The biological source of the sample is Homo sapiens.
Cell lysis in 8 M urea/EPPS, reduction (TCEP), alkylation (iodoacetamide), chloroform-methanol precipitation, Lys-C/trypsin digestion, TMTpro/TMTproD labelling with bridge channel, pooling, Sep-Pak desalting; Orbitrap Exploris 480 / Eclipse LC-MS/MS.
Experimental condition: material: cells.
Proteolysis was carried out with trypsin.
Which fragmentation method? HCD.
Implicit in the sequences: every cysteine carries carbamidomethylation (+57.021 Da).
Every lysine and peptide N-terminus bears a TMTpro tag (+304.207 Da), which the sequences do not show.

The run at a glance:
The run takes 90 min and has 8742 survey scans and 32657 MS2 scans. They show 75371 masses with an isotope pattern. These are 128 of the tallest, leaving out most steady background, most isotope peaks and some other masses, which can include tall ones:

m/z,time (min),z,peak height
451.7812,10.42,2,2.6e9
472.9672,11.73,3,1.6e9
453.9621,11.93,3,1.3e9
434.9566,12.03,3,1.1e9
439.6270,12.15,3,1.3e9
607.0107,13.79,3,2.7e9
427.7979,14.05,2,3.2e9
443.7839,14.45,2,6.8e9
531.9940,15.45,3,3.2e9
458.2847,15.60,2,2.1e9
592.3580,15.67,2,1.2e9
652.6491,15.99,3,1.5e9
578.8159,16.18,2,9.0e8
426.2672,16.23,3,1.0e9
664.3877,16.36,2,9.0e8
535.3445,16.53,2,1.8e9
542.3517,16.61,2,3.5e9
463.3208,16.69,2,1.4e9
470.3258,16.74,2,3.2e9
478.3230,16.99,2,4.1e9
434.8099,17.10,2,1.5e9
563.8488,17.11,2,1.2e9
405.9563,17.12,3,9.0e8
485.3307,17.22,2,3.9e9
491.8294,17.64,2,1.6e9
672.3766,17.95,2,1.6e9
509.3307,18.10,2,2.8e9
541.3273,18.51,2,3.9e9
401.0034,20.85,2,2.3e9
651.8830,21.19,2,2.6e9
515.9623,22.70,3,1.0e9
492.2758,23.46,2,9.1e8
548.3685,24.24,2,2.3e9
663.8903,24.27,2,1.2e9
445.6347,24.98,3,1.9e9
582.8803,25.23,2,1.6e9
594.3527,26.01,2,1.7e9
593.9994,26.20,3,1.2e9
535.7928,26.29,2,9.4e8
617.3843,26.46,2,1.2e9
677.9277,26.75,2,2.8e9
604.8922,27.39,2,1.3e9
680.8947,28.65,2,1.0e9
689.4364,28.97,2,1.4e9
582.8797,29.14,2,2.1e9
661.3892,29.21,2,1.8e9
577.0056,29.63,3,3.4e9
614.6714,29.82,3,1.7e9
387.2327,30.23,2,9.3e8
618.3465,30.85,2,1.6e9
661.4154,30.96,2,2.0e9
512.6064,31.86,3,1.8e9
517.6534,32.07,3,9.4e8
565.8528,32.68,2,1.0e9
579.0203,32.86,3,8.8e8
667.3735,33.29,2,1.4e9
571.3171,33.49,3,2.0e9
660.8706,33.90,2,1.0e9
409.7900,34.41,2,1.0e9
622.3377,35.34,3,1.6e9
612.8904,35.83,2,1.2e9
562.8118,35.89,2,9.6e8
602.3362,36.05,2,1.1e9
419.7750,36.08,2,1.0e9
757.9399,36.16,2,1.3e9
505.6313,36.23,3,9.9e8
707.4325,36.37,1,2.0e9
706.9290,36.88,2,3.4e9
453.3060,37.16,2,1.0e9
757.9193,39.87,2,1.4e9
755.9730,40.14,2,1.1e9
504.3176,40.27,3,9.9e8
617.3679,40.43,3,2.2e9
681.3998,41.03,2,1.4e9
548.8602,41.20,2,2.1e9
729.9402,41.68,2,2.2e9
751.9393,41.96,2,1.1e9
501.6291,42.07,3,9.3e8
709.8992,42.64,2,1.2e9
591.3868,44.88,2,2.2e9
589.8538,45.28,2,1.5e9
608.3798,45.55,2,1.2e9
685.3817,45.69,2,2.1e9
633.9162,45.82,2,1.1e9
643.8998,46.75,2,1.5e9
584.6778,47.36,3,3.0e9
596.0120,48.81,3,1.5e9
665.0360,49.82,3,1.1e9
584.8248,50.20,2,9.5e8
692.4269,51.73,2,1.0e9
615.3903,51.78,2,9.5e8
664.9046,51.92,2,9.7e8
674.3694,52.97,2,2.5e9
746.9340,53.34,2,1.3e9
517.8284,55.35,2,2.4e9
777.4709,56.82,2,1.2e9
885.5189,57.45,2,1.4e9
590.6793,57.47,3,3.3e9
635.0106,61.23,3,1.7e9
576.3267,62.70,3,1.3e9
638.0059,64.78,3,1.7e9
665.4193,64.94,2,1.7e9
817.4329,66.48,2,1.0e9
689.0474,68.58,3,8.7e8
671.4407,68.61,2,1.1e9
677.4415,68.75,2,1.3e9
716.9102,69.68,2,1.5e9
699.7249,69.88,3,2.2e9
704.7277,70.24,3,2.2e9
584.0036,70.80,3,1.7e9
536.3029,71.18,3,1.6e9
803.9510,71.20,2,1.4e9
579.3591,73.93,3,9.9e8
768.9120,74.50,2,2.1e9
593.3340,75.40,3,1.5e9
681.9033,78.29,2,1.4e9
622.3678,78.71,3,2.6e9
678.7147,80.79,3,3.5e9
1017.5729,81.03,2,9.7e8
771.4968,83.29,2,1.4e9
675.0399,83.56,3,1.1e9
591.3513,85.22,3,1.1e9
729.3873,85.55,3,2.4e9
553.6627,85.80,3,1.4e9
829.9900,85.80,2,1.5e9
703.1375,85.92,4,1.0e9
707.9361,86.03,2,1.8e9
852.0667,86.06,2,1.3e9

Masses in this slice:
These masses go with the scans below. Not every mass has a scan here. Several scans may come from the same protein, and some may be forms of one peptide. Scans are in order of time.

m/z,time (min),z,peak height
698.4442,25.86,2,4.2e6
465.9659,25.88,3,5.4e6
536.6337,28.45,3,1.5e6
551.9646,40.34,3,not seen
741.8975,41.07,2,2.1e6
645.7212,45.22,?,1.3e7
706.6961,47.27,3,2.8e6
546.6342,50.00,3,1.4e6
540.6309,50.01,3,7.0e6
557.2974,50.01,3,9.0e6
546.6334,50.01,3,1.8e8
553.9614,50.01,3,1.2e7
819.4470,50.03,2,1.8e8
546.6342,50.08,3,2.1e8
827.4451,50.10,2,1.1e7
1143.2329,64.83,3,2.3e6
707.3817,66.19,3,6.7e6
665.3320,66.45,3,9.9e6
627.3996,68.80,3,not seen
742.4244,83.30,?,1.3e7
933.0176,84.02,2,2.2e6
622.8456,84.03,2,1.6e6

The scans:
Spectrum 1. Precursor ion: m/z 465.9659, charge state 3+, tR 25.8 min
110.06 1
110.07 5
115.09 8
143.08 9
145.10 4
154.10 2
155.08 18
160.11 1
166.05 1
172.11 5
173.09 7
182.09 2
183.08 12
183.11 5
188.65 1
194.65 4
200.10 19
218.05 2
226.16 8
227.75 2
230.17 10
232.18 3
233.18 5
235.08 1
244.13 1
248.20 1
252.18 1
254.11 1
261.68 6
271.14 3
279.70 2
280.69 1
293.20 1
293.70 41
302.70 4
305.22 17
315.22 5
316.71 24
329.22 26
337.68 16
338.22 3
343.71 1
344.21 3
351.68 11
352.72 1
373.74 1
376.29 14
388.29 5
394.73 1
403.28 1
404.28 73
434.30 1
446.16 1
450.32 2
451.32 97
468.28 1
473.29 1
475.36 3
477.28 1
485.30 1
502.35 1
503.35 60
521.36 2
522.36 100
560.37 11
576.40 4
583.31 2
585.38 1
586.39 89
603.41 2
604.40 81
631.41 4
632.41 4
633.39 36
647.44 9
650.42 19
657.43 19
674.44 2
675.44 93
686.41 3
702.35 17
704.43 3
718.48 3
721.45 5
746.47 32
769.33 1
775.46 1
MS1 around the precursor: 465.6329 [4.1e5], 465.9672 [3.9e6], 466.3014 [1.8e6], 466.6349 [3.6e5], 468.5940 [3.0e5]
First choice: VVTAAQAK
Conf.: very high
Protein: Inosine-5'-monophosphate dehydrogenase 2 (IMPDH2, P12268) (or a close relative)
Marked peaks: 115.09 int. AA-CO, 143.08 int. AA, 145.10 int. TA-CO, 155.08 int. TA-H2O, 172.11 int. AQ-CO, 173.09 int. TA, 200.10 int. AQ, 226.16 y1++, 244.13 int. TAA, 261.68 y2++, 271.14 int. AAQ, 305.22 intact tag, 352.72 y4-NH3++, 376.29 a1+, 404.28 b1+, 434.30 y1-NH3+, 451.32 y1+, 475.36 a2+, 503.35 b2+, 522.36 y2+, 576.40 a3+, 586.39 b3-H2O+, 604.40 b3+, 632.41 y3-H2O+, 633.39 y3-NH3+, 647.44 a4+, 650.42 y3+, 657.43 b4-H2O+, 675.44 b4+, 704.43 y4-NH3+, 718.48 a5+, 721.45 y4+, 746.47 b5+, 775.46 y5-NH3+

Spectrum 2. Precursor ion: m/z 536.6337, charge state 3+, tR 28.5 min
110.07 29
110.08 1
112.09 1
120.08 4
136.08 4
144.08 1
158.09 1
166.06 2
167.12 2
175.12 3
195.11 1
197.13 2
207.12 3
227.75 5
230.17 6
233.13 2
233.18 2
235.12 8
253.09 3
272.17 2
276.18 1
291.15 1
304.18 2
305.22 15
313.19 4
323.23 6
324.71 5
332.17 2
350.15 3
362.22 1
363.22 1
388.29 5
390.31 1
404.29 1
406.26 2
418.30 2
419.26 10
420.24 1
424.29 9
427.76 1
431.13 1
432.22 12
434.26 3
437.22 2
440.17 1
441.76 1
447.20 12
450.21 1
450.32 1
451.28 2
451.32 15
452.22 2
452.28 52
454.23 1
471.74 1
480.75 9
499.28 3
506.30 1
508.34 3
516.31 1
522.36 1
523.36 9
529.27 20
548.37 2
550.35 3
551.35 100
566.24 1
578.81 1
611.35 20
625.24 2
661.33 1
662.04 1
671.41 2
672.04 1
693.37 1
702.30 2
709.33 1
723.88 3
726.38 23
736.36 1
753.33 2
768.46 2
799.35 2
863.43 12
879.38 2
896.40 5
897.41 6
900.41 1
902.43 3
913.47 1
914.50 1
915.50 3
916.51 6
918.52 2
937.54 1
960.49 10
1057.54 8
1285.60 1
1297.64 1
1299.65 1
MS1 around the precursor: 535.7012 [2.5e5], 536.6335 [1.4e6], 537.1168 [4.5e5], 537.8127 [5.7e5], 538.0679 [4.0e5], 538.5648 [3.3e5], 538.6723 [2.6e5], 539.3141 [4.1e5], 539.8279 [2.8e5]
First choice: FVPPHDCK
Conf.: very high
Protein: Kinesin-like protein KIF1C (KIF1C, O43896)
Marked peaks: 110.07 imm. H, 120.08 imm. F, 167.12 int. PP-CO, 195.11 int. PP, 197.13 int. VP, 207.12 int. PH-CO, 235.12 int. PH, 253.09 int. HD, 305.22 intact tag, 332.17 int. PPH, 350.15 int. PHD, 424.29 a1+, 432.22 y4++, 441.76 b5++, 447.20 int. PPHD, 451.32 y1+, 452.28 b1+, 471.74 y5-H2O++, 480.75 y5++, 499.28 b6++, 523.36 a2+, 529.27 y6++, 551.35 b2+, 578.81 y7++, 611.35 y2+, 726.38 y3+, 863.43 y4+, 960.49 y5+, 1057.54 y6+

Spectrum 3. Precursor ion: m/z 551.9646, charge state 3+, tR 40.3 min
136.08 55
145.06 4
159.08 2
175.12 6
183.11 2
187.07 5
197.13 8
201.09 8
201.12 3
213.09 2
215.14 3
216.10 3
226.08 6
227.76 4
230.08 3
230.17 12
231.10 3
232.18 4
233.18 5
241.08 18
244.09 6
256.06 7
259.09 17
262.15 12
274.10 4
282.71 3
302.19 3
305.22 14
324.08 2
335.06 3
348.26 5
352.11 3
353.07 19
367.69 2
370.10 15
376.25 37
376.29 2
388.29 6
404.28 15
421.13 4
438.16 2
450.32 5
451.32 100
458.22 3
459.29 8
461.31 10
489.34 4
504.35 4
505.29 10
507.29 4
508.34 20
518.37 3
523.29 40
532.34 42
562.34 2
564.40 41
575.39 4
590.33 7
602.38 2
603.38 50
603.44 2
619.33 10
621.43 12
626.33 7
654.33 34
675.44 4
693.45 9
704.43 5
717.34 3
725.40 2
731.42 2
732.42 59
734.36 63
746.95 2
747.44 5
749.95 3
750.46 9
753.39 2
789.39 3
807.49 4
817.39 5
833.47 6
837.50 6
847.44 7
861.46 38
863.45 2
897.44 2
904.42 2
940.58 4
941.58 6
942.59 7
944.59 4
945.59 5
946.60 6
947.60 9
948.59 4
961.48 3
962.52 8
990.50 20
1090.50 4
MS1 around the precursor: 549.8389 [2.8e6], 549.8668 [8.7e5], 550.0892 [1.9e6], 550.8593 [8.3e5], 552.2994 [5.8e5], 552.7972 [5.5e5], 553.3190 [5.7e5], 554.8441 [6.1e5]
First choice: AM[Oxidation]MYSGELK
Conf.: very high
Protein: Inosine-5'-monophosphate dehydrogenase 2 (IMPDH2, P12268)
Marked peaks: 136.08 imm. Y, 274.10 int. SGE, 282.71 y2++, 305.22 intact tag, 348.26 a1+, 376.25 b1+, 451.32 y1+, 459.29 b2-CH4SO+, 523.29 b2+, 564.40 y2+, 590.33 b3-CH4SO+, 626.33 a3+, 654.33 b3+, 675.44 y3-H2O+, 693.45 y3+, 750.46 y4+, 753.39 b4-CH4SO+, 789.39 a4+, 817.39 b4+, 837.50 y5+, 897.44 b6-CH4SO+, 904.42 b5+, 1090.50 b7+

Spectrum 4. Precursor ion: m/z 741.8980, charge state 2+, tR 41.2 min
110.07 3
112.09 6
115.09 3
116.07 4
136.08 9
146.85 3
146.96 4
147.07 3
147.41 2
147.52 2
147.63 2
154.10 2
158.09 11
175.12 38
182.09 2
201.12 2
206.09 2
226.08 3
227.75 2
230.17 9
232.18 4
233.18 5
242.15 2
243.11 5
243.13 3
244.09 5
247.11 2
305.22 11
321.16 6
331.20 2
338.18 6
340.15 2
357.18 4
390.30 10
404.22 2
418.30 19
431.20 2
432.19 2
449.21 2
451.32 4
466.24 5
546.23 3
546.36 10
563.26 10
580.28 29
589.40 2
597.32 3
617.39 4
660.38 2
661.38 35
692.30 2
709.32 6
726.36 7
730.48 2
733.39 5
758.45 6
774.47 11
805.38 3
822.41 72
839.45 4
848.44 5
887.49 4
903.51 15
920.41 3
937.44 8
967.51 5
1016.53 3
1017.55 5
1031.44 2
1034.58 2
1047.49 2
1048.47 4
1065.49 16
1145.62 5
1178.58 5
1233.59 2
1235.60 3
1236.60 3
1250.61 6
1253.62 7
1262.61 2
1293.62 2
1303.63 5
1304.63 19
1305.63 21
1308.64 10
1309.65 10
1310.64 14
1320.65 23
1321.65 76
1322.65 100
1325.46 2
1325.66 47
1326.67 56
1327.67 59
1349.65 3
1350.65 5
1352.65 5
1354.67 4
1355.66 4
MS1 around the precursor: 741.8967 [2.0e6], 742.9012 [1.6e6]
First choice: LQDLENQYR
Conf.: very high
Protein: Kinesin-like protein KIF1C (KIF1C, O43896)
Marked peaks: 112.09 imm. R-NH3, 136.08 imm. Y, 158.09 y1-NH3+, 175.12 y1+, 305.22 intact tag, 321.16 y2-NH3+, 338.18 y2+, 357.18 int. QDL, 390.30 a1+, 418.30 b1+, 449.21 y3-NH3+, 466.24 y3+, 546.36 b2+, 563.26 y4-NH3+, 580.28 y4+, 661.38 b3+, 692.30 y5-NH3+, 709.32 y5+, 733.39 prec-NH3++, 774.47 b4+, 805.38 y6-NH3+, 822.41 y6+, 903.51 b5+, 920.41 y7-NH3+, 937.44 y7+, 1017.55 b6+, 1047.49 y8-H2O+, 1048.47 y8-NH3+, 1065.49 y8+, 1145.62 b7+

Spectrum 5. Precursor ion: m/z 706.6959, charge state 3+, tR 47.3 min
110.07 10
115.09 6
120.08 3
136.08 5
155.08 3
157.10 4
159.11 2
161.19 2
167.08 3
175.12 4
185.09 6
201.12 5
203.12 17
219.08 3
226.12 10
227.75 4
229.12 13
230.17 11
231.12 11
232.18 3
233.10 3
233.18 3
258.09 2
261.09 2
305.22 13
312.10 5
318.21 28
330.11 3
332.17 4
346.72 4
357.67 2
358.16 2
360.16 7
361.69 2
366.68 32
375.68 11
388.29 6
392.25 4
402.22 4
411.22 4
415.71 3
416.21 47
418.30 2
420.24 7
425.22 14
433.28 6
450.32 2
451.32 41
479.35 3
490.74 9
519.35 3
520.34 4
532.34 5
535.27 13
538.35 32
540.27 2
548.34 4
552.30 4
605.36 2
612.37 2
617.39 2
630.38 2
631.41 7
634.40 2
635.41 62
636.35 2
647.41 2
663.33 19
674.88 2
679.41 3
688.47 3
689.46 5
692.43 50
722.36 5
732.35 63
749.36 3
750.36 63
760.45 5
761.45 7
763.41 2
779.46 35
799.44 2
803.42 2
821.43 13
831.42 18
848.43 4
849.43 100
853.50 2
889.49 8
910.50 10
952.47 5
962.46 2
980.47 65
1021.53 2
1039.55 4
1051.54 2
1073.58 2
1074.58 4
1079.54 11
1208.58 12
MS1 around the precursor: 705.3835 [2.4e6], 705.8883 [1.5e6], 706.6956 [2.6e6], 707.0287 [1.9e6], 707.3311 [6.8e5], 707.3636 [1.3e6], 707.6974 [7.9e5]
First choice: DDQSVMVEMSGPSK
Conf.: very high
Protein: Ferric-chelate reductase 1 (FRRS1, Q6ZNA5)
Marked peaks: 155.08 int. GP, 157.10 int. PS-CO, 167.08 int. PS-H2O, 185.09 int. PS, 201.12 int. VE-CO, 203.12 int. VM-CO, 219.08 int. MS, 229.12 int. VE, 231.12 int. VM, 233.10 int. EM-CO, 261.09 int. EM, 305.22 intact tag, 318.21 y3++, 346.72 y4++, 360.16 int. MVE, 392.25 a1+, 420.24 b1+, 451.32 y1+, 520.34 y2-H2O+, 535.27 b2+, 538.35 y2+, 617.39 y3-H2O+, 635.41 y3+, 663.33 b3+, 692.43 y4+, 722.36 a4+, 732.35 b4-H2O+, 750.36 b4+, 761.45 y5-H2O+, 779.46 y5+, 821.43 a5+, 831.42 b5-H2O+, 849.43 b5+, 910.50 y6+, 952.47 a6+, 962.46 b6-H2O+, 980.47 b6+, 1021.53 y7-H2O+, 1039.55 y7+, 1051.54 a7+, 1079.54 b7+, 1208.58 b8+

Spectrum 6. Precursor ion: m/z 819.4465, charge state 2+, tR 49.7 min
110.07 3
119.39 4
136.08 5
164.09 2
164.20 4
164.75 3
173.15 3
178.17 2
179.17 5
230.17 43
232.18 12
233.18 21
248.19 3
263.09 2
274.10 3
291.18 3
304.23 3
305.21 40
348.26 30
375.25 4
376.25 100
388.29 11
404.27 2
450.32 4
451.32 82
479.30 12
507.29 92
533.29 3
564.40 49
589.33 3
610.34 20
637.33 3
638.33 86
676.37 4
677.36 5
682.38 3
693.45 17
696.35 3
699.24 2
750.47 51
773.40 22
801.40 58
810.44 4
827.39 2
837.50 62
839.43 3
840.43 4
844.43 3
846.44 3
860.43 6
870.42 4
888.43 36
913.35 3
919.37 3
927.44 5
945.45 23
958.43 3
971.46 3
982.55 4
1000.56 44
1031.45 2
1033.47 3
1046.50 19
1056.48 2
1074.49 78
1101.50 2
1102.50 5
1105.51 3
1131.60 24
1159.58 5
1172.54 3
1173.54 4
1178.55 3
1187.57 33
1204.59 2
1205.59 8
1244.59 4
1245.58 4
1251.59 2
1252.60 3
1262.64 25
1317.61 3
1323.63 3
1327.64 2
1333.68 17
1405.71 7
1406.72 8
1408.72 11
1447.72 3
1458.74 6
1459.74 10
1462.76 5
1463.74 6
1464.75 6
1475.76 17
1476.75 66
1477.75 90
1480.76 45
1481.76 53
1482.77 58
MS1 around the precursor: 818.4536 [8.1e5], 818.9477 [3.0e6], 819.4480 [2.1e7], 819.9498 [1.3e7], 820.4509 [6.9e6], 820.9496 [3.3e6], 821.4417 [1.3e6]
Compared with scan 3, this peptide measures about 15.99 Da lighter. The peaks in common include scan 3's b1+, y1+, y2+, y3+, y4+ and y5+. Shifted by that mass: scan 3's b2+ to 507.29, b3+ to 638.33, b4+ to 801.40, b5+ to 888.43, b7+ to 1074.49.
First choice: AMMYSGELK
Conf.: very high
Protein: Inosine-5'-monophosphate dehydrogenase 2 (IMPDH2, P12268)
Marked peaks: 136.08 imm. Y, 263.09 int. MM, 274.10 int. SGE, 305.21 intact tag, 348.26 a1+, 376.25 b1+, 451.32 y1+, 479.30 a2+, 507.29 b2+, 564.40 y2+, 610.34 a3+, 638.33 b3+, 693.45 y3+, 750.47 y4+, 773.40 a4+, 801.40 b4+, 810.44 prec-H2O++, 837.50 y5+, 860.43 a5+, 870.42 b5-H2O+, 888.43 b5+, 927.44 b6-H2O+, 945.45 b6+, 982.55 y6-H2O+, 1000.56 y6+, 1046.50 a7+, 1056.48 b7-H2O+, 1074.49 b7+, 1131.60 y7+, 1159.58 a8+, 1187.57 b8+, 1262.64 y8+

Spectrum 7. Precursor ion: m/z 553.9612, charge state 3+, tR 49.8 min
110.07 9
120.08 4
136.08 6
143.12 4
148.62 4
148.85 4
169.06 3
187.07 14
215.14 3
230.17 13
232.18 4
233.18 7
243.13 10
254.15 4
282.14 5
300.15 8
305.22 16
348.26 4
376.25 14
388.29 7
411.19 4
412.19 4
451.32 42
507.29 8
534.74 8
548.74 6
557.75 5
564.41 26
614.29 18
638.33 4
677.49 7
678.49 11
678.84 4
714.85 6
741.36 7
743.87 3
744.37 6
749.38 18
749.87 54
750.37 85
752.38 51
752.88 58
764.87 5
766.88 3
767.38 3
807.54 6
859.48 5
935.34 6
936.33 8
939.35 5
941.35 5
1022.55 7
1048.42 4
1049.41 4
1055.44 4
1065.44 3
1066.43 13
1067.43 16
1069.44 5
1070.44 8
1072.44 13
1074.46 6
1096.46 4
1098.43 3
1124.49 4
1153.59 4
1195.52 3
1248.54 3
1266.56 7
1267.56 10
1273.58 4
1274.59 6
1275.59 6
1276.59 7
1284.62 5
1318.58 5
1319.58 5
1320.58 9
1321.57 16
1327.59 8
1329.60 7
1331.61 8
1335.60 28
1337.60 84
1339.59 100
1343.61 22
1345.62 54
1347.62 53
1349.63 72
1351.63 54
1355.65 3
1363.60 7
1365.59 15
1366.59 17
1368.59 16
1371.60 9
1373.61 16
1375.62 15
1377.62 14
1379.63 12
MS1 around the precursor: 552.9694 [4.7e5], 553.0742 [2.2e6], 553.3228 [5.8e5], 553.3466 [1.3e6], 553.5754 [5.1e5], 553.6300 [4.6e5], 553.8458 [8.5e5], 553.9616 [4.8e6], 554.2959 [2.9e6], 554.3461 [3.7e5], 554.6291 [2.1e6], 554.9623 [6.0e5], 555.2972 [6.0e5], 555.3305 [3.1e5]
First choice: AMMYSGELK, carrying a sodium ion in place of a proton (+21.982 Da) at an undetermined site
Conf.: low
Protein: Inosine-5'-monophosphate dehydrogenase 2 (IMPDH2, P12268), if the peptide is right
Marked peaks: 136.08 imm. Y, 305.22 intact tag, 348.26 a1+, 376.25 b1+, 451.32 y1+, 507.29 b2+, 564.41 y2+, 638.33 b3+, 859.48 y5+, 1022.55 y6+, 1153.59 y7+, 1284.62 y8+

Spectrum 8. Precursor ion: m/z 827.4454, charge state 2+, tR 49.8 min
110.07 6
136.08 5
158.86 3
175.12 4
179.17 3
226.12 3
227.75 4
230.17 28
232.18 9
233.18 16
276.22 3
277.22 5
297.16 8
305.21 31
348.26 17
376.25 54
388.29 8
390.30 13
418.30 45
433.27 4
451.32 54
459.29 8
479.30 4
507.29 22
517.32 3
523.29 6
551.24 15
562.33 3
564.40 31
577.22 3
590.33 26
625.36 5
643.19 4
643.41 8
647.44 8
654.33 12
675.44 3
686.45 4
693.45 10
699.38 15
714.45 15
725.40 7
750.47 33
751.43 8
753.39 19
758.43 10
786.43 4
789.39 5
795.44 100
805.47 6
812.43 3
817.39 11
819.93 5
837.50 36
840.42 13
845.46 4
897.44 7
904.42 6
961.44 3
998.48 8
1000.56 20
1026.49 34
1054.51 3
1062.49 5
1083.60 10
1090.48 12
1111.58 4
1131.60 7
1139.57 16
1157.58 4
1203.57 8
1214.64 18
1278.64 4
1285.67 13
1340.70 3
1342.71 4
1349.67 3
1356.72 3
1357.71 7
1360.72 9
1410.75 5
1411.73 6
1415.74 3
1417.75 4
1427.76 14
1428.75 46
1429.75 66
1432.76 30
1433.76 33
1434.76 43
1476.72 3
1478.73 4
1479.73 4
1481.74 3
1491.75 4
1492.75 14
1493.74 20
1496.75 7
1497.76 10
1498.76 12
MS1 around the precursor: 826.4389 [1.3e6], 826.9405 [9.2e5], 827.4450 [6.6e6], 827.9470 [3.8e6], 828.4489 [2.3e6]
Same neutral mass as scan 3, in a different charge state, but 9 min later. Recurring here: scan 3's b4+, b5+, b7+, y1+, y2+, y3+, y4+ and y5+.
First choice: AM[Oxidation]MYSGELK
Conf.: moderate
Competing matches: AMM[Oxidation]YSGELK [very low]
Protein: Inosine-5'-monophosphate dehydrogenase 2 (IMPDH2, P12268)
Marked peaks (top candidate): 136.08 imm. Y, 305.21 intact tag, 348.26 a1+, 376.25 b1+, 451.32 y1+, 459.29 b2-CH4SO+, 523.29 b2+, 564.40 y2+, 590.33 b3-CH4SO+, 654.33 b3+, 675.44 y3-H2O+, 693.45 y3+, 750.47 y4+, 753.39 b4-CH4SO+, 789.39 a4+, 795.44 prec-CH4SO++, 817.39 b4+, 837.50 y5+, 840.42 b5-CH4SO+, 897.44 b6-CH4SO+, 904.42 b5+, 961.44 b6+, 1000.56 y6+, 1026.49 b7-CH4SO+, 1062.49 a7+, 1090.48 b7+, 1131.60 y7+, 1139.57 b8-CH4SO+, 1203.57 b8+, 1214.64 y8-CH4SO+, 1278.64 y8+

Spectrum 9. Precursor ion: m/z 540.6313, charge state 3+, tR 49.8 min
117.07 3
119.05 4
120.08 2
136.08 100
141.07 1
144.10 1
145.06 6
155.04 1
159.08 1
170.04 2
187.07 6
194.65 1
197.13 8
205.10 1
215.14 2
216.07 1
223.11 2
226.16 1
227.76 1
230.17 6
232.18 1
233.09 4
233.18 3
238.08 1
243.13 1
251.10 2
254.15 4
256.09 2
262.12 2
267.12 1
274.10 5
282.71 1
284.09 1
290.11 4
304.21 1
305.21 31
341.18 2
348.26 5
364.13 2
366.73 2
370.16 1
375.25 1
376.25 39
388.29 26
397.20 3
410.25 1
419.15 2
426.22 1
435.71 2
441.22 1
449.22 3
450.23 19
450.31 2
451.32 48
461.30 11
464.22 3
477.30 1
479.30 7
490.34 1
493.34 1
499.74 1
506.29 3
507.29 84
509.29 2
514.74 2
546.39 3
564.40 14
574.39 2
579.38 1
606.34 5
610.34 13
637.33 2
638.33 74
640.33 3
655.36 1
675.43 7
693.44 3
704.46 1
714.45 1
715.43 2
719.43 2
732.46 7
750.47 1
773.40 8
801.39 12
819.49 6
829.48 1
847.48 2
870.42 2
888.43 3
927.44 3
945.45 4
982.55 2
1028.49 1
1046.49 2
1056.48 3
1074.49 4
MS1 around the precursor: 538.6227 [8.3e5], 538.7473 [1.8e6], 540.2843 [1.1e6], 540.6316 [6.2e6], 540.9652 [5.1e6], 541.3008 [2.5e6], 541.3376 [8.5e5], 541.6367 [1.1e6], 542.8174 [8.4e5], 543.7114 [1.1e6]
Against scan 6, this peptide measures about 18.01 Da lighter. The peaks in common include that scan's b1+, b2+, b3+, b4+, b5+, b6+, y1+ and y2+. Moved by the same mass: that scan's b7+ to 1056.48, y3+ to 675.43, y4+ to 732.46, y5+ to 819.49, y6+ to 982.55.
First choice: AMMYSGE[Dehydrated]LK
Conf.: moderate
Competing matches: AMMYS[Dehydrated]GELK [very low]
Protein: Inosine-5'-monophosphate dehydrogenase 2 (IMPDH2, P12268), if the peptide is right
Marked peaks (top candidate): 117.07 int. SG-CO, 136.08 imm. Y, 145.06 int. SG, 223.11 int. YS-CO, 226.16 y1++, 233.09 int. YS-H2O, 238.08 int. SGE[Dehydrated]-H2O, 251.10 int. YS, 256.09 int. SGE[Dehydrated], 282.71 y2++, 305.21 intact tag, 348.26 a1+, 366.73 y4++, 376.25 b1+, 410.25 y5++, 419.15 int. YSGE[Dehydrated], 451.32 y1+, 479.30 a2+, 507.29 b2+, 546.39 y2-H2O+, 564.40 y2+, 610.34 a3+, 638.33 b3+, 675.43 y3+, 714.45 y4-H2O+, 715.43 y4-NH3+, 732.46 y4+, 773.40 a4+, 801.39 b4+, 819.49 y5+, 870.42 b5-H2O+, 888.43 b5+, 927.44 b6-H2O+, 945.45 b6+, 982.55 y6+, 1028.49 a7+, 1056.48 b7+

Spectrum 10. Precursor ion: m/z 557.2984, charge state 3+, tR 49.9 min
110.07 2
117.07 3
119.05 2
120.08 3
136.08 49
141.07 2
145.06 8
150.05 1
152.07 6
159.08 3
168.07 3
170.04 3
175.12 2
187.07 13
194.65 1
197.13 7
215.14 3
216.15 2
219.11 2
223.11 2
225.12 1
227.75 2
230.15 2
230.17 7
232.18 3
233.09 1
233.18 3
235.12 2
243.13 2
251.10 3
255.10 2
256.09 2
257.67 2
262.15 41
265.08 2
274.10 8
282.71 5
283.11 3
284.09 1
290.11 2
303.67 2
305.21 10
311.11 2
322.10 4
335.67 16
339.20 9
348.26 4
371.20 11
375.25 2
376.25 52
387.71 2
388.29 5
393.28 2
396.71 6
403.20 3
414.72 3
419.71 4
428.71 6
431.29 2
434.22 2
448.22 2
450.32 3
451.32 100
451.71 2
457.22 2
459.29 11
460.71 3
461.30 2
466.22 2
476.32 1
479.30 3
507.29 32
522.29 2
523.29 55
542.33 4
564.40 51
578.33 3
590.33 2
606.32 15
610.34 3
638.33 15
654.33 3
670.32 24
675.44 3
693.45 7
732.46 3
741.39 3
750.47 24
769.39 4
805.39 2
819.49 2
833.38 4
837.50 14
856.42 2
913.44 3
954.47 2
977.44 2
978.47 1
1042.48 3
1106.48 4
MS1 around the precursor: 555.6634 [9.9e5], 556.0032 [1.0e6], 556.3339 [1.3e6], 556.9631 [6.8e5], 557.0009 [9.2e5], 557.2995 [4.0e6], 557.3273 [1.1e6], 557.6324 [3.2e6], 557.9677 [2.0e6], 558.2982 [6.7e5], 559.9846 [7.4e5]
Relative to scan 3, the neutral mass is about 16.00 Da heavier. The peaks in common include that scan's b1+, b2+, y1+, y2+, y2++, y3+, y4+ and y5+. Moved by the same mass: that scan's b3+ to 670.32, b4+ to 833.38, b7+ to 1106.48.
First choice: AM[Oxidation]M[Oxidation]YSGELK
Conf.: very high
Protein: Inosine-5'-monophosphate dehydrogenase 2 (IMPDH2, P12268)
Marked peaks: 117.07 int. SG-CO, 136.08 imm. Y, 145.06 int. SG, 159.08 int. GE-CO, 187.07 int. GE, 215.14 int. EL-CO, 223.11 int. YS-CO, 225.12 int. EL-H2O, 233.09 int. YS-H2O, 243.13 int. EL, 251.10 int. YS, 256.09 int. SGE-H2O, 274.10 int. SGE, 282.71 y2++, 283.11 int. M[Oxidation]Y-CO, 305.21 intact tag, 311.11 int. M[Oxidation]Y, 348.26 a1+, 376.25 b1+, 451.32 y1+, 459.29 b2-CH4SO+, 523.29 b2+, 564.40 y2+, 606.32 b3-CH4SO+, 670.32 b3+, 675.44 y3-H2O+, 693.45 y3+, 732.46 y4-H2O+, 750.47 y4+, 769.39 b4-CH4SO+, 805.39 a4+, 819.49 y5-H2O+, 833.38 b4+, 837.50 y5+, 856.42 b5-CH4SO+, 913.44 b6-CH4SO+, 977.44 b6+, 1042.48 b7-CH4SO+, 1106.48 b7+

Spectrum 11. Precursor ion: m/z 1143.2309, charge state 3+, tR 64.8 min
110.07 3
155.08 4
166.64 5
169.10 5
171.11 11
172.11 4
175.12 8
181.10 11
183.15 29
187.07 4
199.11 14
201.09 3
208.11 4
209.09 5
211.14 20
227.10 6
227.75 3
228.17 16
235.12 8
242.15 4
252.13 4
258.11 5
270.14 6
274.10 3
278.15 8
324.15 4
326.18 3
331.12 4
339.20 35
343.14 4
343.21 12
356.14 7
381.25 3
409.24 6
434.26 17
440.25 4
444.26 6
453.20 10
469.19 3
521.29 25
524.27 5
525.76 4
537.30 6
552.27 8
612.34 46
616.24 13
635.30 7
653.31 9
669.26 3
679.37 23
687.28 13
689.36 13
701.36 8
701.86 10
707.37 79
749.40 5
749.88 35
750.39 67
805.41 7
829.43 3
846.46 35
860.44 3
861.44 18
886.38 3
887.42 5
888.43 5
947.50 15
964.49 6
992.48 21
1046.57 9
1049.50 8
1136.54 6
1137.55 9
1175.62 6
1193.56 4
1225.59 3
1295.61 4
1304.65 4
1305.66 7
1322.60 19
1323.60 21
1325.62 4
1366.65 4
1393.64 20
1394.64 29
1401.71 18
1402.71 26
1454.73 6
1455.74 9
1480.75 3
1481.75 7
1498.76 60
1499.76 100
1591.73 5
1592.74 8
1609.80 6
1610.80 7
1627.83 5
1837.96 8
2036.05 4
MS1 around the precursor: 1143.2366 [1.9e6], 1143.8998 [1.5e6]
First choice: ESWPGMGSGEAPTPLQPPEEVTPHPATPAR
Conf.: very high
Protein: Kinesin-like protein KIF1C (KIF1C, O43896)
Marked peaks: 110.07 imm. H, 155.08 int. PG, 169.10 int. AP, 171.11 int. PT-CO, 172.11 y3++, 175.12 y1+, 181.10 int. PT-H2O, 183.15 int. PL-CO, 187.07 int. GE, 199.11 int. PT, 201.09 int. EA, 209.09 int. PE-H2O, 211.14 int. PL, 227.10 int. PE, 235.12 int. PH, 242.15 int. LQ, 252.13 int. APT-H2O, 258.11 int. GEA, 270.14 int. APT, 274.10 int. SGE, 324.15 int. PPE, 326.18 y3-NH3+, 331.12 int. GSGE, 339.20 int. PLQ, 343.14 int. PGMG, 343.21 y3+, 356.14 int. PEE, 409.24 int. PTPL, 434.26 b1+, 440.25 int. TPLQ, 444.26 y4+, 453.20 int. PPEE, 521.29 b2+, 537.30 int. PTPLQ, 552.27 int. PPEEV, 612.34 y6+, 679.37 a3+, 689.36 b3-H2O+, 701.36 y13++, 701.86 y13++ 13C, 707.37 b3+, 749.40 y7+, 749.88 y14++, 805.41 y15-NH3++, 829.43 y8-NH3+, 846.46 y8+, 861.44 b5+, 947.50 y9+, 964.49 a6+, 992.48 b6+, 1046.57 y10+, 1049.50 b7+, 1136.54 b8+, 1137.55 prec-NH3+++, 1175.62 y11+, 1193.56 b9+, 1304.65 y12+, 1305.66 y12+ 13C, 1322.60 b10+, 1323.60 b10+ 13C, 1393.64 b11+, 1394.64 b11+ 13C, 1401.71 y13+, 1402.71 y13+ 13C, 1480.75 y14-H2O+, 1481.75 y14-NH3+, 1498.76 y14+, 1499.76 y14+ 13C, 1591.73 b13+, 1592.74 b13+ 13C, 1609.80 y15-NH3+, 1610.80 y15-NH3+ 13C

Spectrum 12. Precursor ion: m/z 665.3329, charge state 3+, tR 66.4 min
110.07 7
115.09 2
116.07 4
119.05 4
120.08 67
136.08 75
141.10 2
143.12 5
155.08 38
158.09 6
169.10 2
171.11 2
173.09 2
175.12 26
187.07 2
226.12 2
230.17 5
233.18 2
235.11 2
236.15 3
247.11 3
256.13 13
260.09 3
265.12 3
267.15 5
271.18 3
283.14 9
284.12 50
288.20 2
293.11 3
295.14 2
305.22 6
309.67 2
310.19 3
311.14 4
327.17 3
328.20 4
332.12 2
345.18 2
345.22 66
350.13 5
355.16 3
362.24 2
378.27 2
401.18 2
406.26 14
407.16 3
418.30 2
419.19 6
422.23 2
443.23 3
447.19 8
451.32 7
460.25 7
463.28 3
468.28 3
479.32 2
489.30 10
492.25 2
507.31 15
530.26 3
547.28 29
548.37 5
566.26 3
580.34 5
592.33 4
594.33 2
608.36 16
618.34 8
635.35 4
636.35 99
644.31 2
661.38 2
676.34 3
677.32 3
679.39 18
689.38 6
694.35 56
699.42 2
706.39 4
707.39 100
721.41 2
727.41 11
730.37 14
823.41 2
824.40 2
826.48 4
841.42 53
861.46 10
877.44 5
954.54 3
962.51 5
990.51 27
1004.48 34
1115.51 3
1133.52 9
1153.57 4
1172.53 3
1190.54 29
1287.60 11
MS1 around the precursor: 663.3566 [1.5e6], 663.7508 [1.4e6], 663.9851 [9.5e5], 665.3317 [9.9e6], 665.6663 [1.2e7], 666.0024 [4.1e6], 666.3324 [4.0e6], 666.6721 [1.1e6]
First choice: TTEAPGEYFFSDGIR
Conf.: very high
Protein: Inosine-5'-monophosphate dehydrogenase 2 (IMPDH2, P12268)
Marked peaks: 120.08 imm. F, 136.08 imm. Y, 141.10 int. AP-CO, 143.12 int. GI-CO, 155.08 int. PG, 158.09 y1-NH3+, 169.10 int. AP, 171.11 int. GI, 175.12 y1+, 187.07 int. GE, 226.12 int. APG, 235.11 int. FS, 260.09 int. SDG, 265.12 int. EY-CO, 267.15 int. FF-CO, 271.18 y2-NH3+, 283.14 int. YF-CO, 284.12 int. PGE, 288.20 y2+, 293.11 int. EY, 295.14 int. FF, 305.22 intact tag, 311.14 int. YF, 328.20 y3-NH3+, 332.12 int. GEY-H2O, 345.22 y3+, 350.13 int. GEY, 355.16 int. EAPG, 378.27 a1+, 406.26 b1+, 407.16 int. FSDG, 443.23 y4-NH3+, 447.19 int. PGEY, 460.25 y4+, 479.32 a2+, 489.30 b2-H2O+, 507.31 b2+, 530.26 y5-NH3+, 547.28 y5+, 608.36 a3+, 618.34 b3-H2O+, 636.35 b3+, 644.31 y11++, 676.34 y6-H2O+, 677.32 y6-NH3+, 679.39 a4+, 689.38 b4-H2O+, 694.35 y6+, 707.39 b4+, 823.41 y7-H2O+, 824.40 y7-NH3+, 841.42 y7+, 861.46 b6+, 962.51 a7+, 990.51 b7+, 1004.48 y8+, 1115.51 y9-H2O+, 1133.52 y9+, 1153.57 b8+, 1172.53 y10-H2O+, 1190.54 y10+, 1287.60 y11+

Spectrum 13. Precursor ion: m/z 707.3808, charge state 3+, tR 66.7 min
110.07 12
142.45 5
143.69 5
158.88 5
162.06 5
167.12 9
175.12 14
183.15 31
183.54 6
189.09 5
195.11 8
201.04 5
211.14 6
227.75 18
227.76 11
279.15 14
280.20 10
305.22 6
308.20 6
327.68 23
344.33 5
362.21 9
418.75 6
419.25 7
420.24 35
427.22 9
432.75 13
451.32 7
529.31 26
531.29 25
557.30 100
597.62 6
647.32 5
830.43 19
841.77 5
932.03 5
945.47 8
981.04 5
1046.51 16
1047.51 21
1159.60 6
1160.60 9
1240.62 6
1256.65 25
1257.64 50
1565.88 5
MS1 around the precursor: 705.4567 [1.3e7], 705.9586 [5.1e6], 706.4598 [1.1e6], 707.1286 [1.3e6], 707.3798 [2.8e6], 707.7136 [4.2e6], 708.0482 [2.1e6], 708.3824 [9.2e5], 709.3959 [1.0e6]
First choice: DHPPIPITDLADNIER
Conf.: very high
Protein: Receptor-type tyrosine-protein phosphatase F (PTPRF, P10586)
Marked peaks: 110.07 imm. H, 167.12 int. PP-CO, 175.12 y1+, 183.15 int. PI-CO, 195.11 int. PP, 211.14 int. PI, 279.15 b2++, 305.22 intact tag, 308.20 int. PPI, 327.68 b3++, 420.24 b1+, 427.22 int. PITD, 432.75 b5++, 529.31 a2+, 531.29 y4+, 557.30 b2+, 830.43 y7+, 945.47 y8+, 1046.51 y9+, 1159.60 y10+, 1256.65 y11+

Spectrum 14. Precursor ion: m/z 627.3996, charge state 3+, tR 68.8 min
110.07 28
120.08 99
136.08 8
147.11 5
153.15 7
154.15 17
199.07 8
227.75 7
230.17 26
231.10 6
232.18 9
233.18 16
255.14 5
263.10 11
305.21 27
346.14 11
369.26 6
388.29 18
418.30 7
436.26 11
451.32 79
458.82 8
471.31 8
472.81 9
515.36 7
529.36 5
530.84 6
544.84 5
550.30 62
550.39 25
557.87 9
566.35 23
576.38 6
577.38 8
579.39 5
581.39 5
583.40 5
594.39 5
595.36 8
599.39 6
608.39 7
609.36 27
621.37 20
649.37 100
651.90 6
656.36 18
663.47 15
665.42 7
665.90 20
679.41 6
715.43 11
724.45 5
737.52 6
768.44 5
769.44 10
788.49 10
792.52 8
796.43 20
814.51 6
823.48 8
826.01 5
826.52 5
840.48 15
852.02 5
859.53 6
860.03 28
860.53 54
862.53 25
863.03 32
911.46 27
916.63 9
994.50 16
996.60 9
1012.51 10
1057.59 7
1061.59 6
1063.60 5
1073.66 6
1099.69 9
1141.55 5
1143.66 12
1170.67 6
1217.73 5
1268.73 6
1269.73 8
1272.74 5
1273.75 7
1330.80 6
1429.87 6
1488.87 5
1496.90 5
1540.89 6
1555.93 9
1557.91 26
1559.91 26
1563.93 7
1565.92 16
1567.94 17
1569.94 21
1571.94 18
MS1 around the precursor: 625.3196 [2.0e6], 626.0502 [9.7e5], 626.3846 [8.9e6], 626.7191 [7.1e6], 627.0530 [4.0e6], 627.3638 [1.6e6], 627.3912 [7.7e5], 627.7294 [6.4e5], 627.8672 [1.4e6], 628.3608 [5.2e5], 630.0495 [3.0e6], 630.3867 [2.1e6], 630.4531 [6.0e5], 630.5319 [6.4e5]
First choice: KFGFELVK
Conf.: very high
Protein: RRP12-like protein (RRP12, Q5JTH9)
Marked peaks: 120.08 imm. F, 305.21 intact tag, 369.26 b1++, 451.32 y1+, 471.31 b3++, 544.84 b4++, 550.39 y2+, 609.36 b5++, 663.47 y3+, 665.90 b6++, 715.43 b7++, 737.52 b1+, 792.52 y4+, 996.60 y6+, 1143.66 y7+, 1217.73 b5+, 1330.80 b6+, 1429.87 b7+

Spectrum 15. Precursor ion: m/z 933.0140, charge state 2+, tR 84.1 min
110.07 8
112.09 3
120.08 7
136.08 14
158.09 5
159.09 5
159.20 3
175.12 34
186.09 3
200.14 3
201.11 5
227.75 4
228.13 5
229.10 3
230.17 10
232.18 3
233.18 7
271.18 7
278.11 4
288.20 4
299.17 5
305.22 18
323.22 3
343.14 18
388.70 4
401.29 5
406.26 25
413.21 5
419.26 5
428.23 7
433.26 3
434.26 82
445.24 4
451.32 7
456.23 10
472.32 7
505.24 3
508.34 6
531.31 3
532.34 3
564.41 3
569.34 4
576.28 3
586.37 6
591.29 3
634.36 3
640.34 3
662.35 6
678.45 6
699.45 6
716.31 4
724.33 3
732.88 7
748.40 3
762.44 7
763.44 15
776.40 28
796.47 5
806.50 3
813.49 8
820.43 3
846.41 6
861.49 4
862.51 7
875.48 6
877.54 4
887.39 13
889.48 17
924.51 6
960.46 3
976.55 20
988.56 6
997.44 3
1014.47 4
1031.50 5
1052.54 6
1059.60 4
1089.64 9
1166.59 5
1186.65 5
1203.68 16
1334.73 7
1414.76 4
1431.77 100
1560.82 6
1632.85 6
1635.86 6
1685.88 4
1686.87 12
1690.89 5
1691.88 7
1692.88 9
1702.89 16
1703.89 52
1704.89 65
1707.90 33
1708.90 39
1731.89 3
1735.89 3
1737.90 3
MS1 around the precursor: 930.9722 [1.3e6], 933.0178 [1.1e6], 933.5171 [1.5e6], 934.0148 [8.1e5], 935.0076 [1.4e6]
First choice: EPMNIYNLNAIIR
Conf.: very high
Protein: Protein bicaudal D homolog 1 (BICD1, Q96G01)
Marked peaks: 112.09 imm. R-NH3, 136.08 imm. Y, 158.09 y1-NH3+, 175.12 y1+, 186.09 int. NA, 200.14 int. NI-CO, 201.11 int. PM-CO, 228.13 int. NI, 229.10 int. PM, 271.18 y2-NH3+, 278.11 int. YN, 288.20 y2+, 299.17 int. LNA, 305.22 intact tag, 343.14 int. PMN, 401.29 y3+, 406.26 a1+, 413.21 int. NLNA, 434.26 b1+, 456.23 int. PMNI, 472.32 y4+, 505.24 int. NIYN, 531.31 b2+, 569.34 y5-NH3+, 586.37 y5+, 634.36 a3+, 662.35 b3+, 699.45 y6+, 748.40 a4+, 776.40 b4+, 796.47 y7-NH3+, 813.49 y7+, 889.48 b5+, 924.51 prec-NH3++, 976.55 y8+, 1052.54 b6+, 1089.64 y9+, 1166.59 b7+, 1186.65 y10-NH3+, 1203.68 y10+, 1334.73 y11+, 1414.76 y12-NH3+, 1431.77 y12+, 1560.82 b11-NH3+

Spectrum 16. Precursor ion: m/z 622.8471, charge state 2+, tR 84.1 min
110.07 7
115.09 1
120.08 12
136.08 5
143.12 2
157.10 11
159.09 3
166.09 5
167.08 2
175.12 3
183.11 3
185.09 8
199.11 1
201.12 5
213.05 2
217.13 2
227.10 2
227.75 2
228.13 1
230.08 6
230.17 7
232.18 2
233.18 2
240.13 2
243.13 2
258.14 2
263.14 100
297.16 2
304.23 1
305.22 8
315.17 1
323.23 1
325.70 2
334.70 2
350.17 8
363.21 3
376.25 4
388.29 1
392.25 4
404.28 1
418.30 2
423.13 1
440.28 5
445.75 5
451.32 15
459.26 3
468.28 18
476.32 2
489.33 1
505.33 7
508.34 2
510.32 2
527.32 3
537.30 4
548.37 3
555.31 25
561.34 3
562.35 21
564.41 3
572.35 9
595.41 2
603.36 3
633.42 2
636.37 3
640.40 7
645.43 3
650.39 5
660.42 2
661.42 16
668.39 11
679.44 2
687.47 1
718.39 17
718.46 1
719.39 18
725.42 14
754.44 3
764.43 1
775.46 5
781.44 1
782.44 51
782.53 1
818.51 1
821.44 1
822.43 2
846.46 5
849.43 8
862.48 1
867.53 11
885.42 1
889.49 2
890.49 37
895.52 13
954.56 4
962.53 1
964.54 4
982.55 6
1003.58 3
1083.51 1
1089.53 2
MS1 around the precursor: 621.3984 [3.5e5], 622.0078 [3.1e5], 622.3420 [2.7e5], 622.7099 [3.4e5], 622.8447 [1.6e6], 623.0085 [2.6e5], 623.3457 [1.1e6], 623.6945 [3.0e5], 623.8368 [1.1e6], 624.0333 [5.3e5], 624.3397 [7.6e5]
First choice: YSIGGLSPF
Conf.: very high
Protein: Receptor-type tyrosine-protein phosphatase F (PTPRF, P10586)
Marked peaks: 120.08 imm. F, 136.08 imm. Y, 157.10 int. SP-CO, 166.09 y1+, 167.08 int. SP-H2O, 183.11 int. SI-H2O, 185.09 int. SP, 201.12 int. SI, 228.13 int. IGG, 240.13 int. SIG-H2O, 258.14 int. SIG, 263.14 y2+, 305.22 intact tag, 315.17 int. SIGG, 350.17 y3+, 440.28 a1+, 468.28 b1+, 527.32 a2+, 537.30 b2-H2O+, 555.31 b2+, 640.40 a3+, 650.39 b3-H2O+, 668.39 b3+, 725.42 b4+, 754.44 a5+, 764.43 b5-H2O+, 782.44 b5+, 867.53 a6+, 895.52 b6+, 954.56 a7+, 964.54 b7-H2O+, 982.55 b7+

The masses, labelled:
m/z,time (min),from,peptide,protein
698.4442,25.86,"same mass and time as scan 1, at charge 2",VVTAAQAK,IMPDH2 (or a close relative)
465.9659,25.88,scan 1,VVTAAQAK,IMPDH2 (or a close relative)
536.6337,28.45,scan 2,FVPPHDCK,KIF1C
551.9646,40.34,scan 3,AM[Oxidation]MYSGELK,IMPDH2
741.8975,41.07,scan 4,LQDLENQYR,KIF1C
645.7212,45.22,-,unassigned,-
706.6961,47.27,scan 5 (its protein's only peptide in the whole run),DDQSVMVEMSGPSK,FRRS1 (rests on one peptide)
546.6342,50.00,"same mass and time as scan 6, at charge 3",AMMYSGELK,IMPDH2
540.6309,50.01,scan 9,AMMYSGE[Dehydrated]LK (uncertain),"IMPDH2, if the peptide is right"
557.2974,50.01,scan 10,AM[Oxidation]M[Oxidation]YSGELK,IMPDH2
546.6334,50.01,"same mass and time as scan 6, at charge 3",AMMYSGELK,IMPDH2
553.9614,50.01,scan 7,AMMYSGELK with a sodium ion in place of a proton (+21.982 Da) (unlocalised) (only a guess),"IMPDH2, if the peptide is right"
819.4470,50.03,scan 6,AMMYSGELK,IMPDH2
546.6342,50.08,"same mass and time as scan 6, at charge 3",AMMYSGELK,IMPDH2
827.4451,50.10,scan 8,AM[Oxidation]MYSGELK (site uncertain),IMPDH2
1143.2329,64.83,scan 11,ESWPGMGSGEAPTPLQPPEEVTPHPATPAR,KIF1C
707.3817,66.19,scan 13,DHPPIPITDLADNIER,PTPRF
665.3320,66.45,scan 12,TTEAPGEYFFSDGIR,IMPDH2
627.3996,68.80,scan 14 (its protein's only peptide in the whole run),KFGFELVK,RRP12 (rests on one peptide)
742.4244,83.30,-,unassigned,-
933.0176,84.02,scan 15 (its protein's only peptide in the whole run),EPMNIYNLNAIIR,BICD1 (rests on one peptide)
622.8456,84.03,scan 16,YSIGGLSPF,PTPRF

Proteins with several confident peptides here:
- Scans 1, 3, 6, 8, 10 and 12: 3 peptides of Inosine-5'-monophosphate dehydrogenase 2 (IMPDH2, P12268). These scans cover residues 304-311, 393-407 and 481-489 of its 514 residues. 1 of the peptides could also come from a close relative. Scans 7 and 9 may belong here too.
- Scans 2, 4 and 11: 3 peptides of Kinesin-like protein KIF1C (KIF1C, O43896). These scans cover residues 647-655, 969-976 and 989-1018 of its 1103 residues.
- Scans 13 and 16: 2 peptides of Receptor-type tyrosine-protein phosphatase F (PTPRF, P10586). These scans cover residues 374-382 and 1328-1343 of its 1907 residues.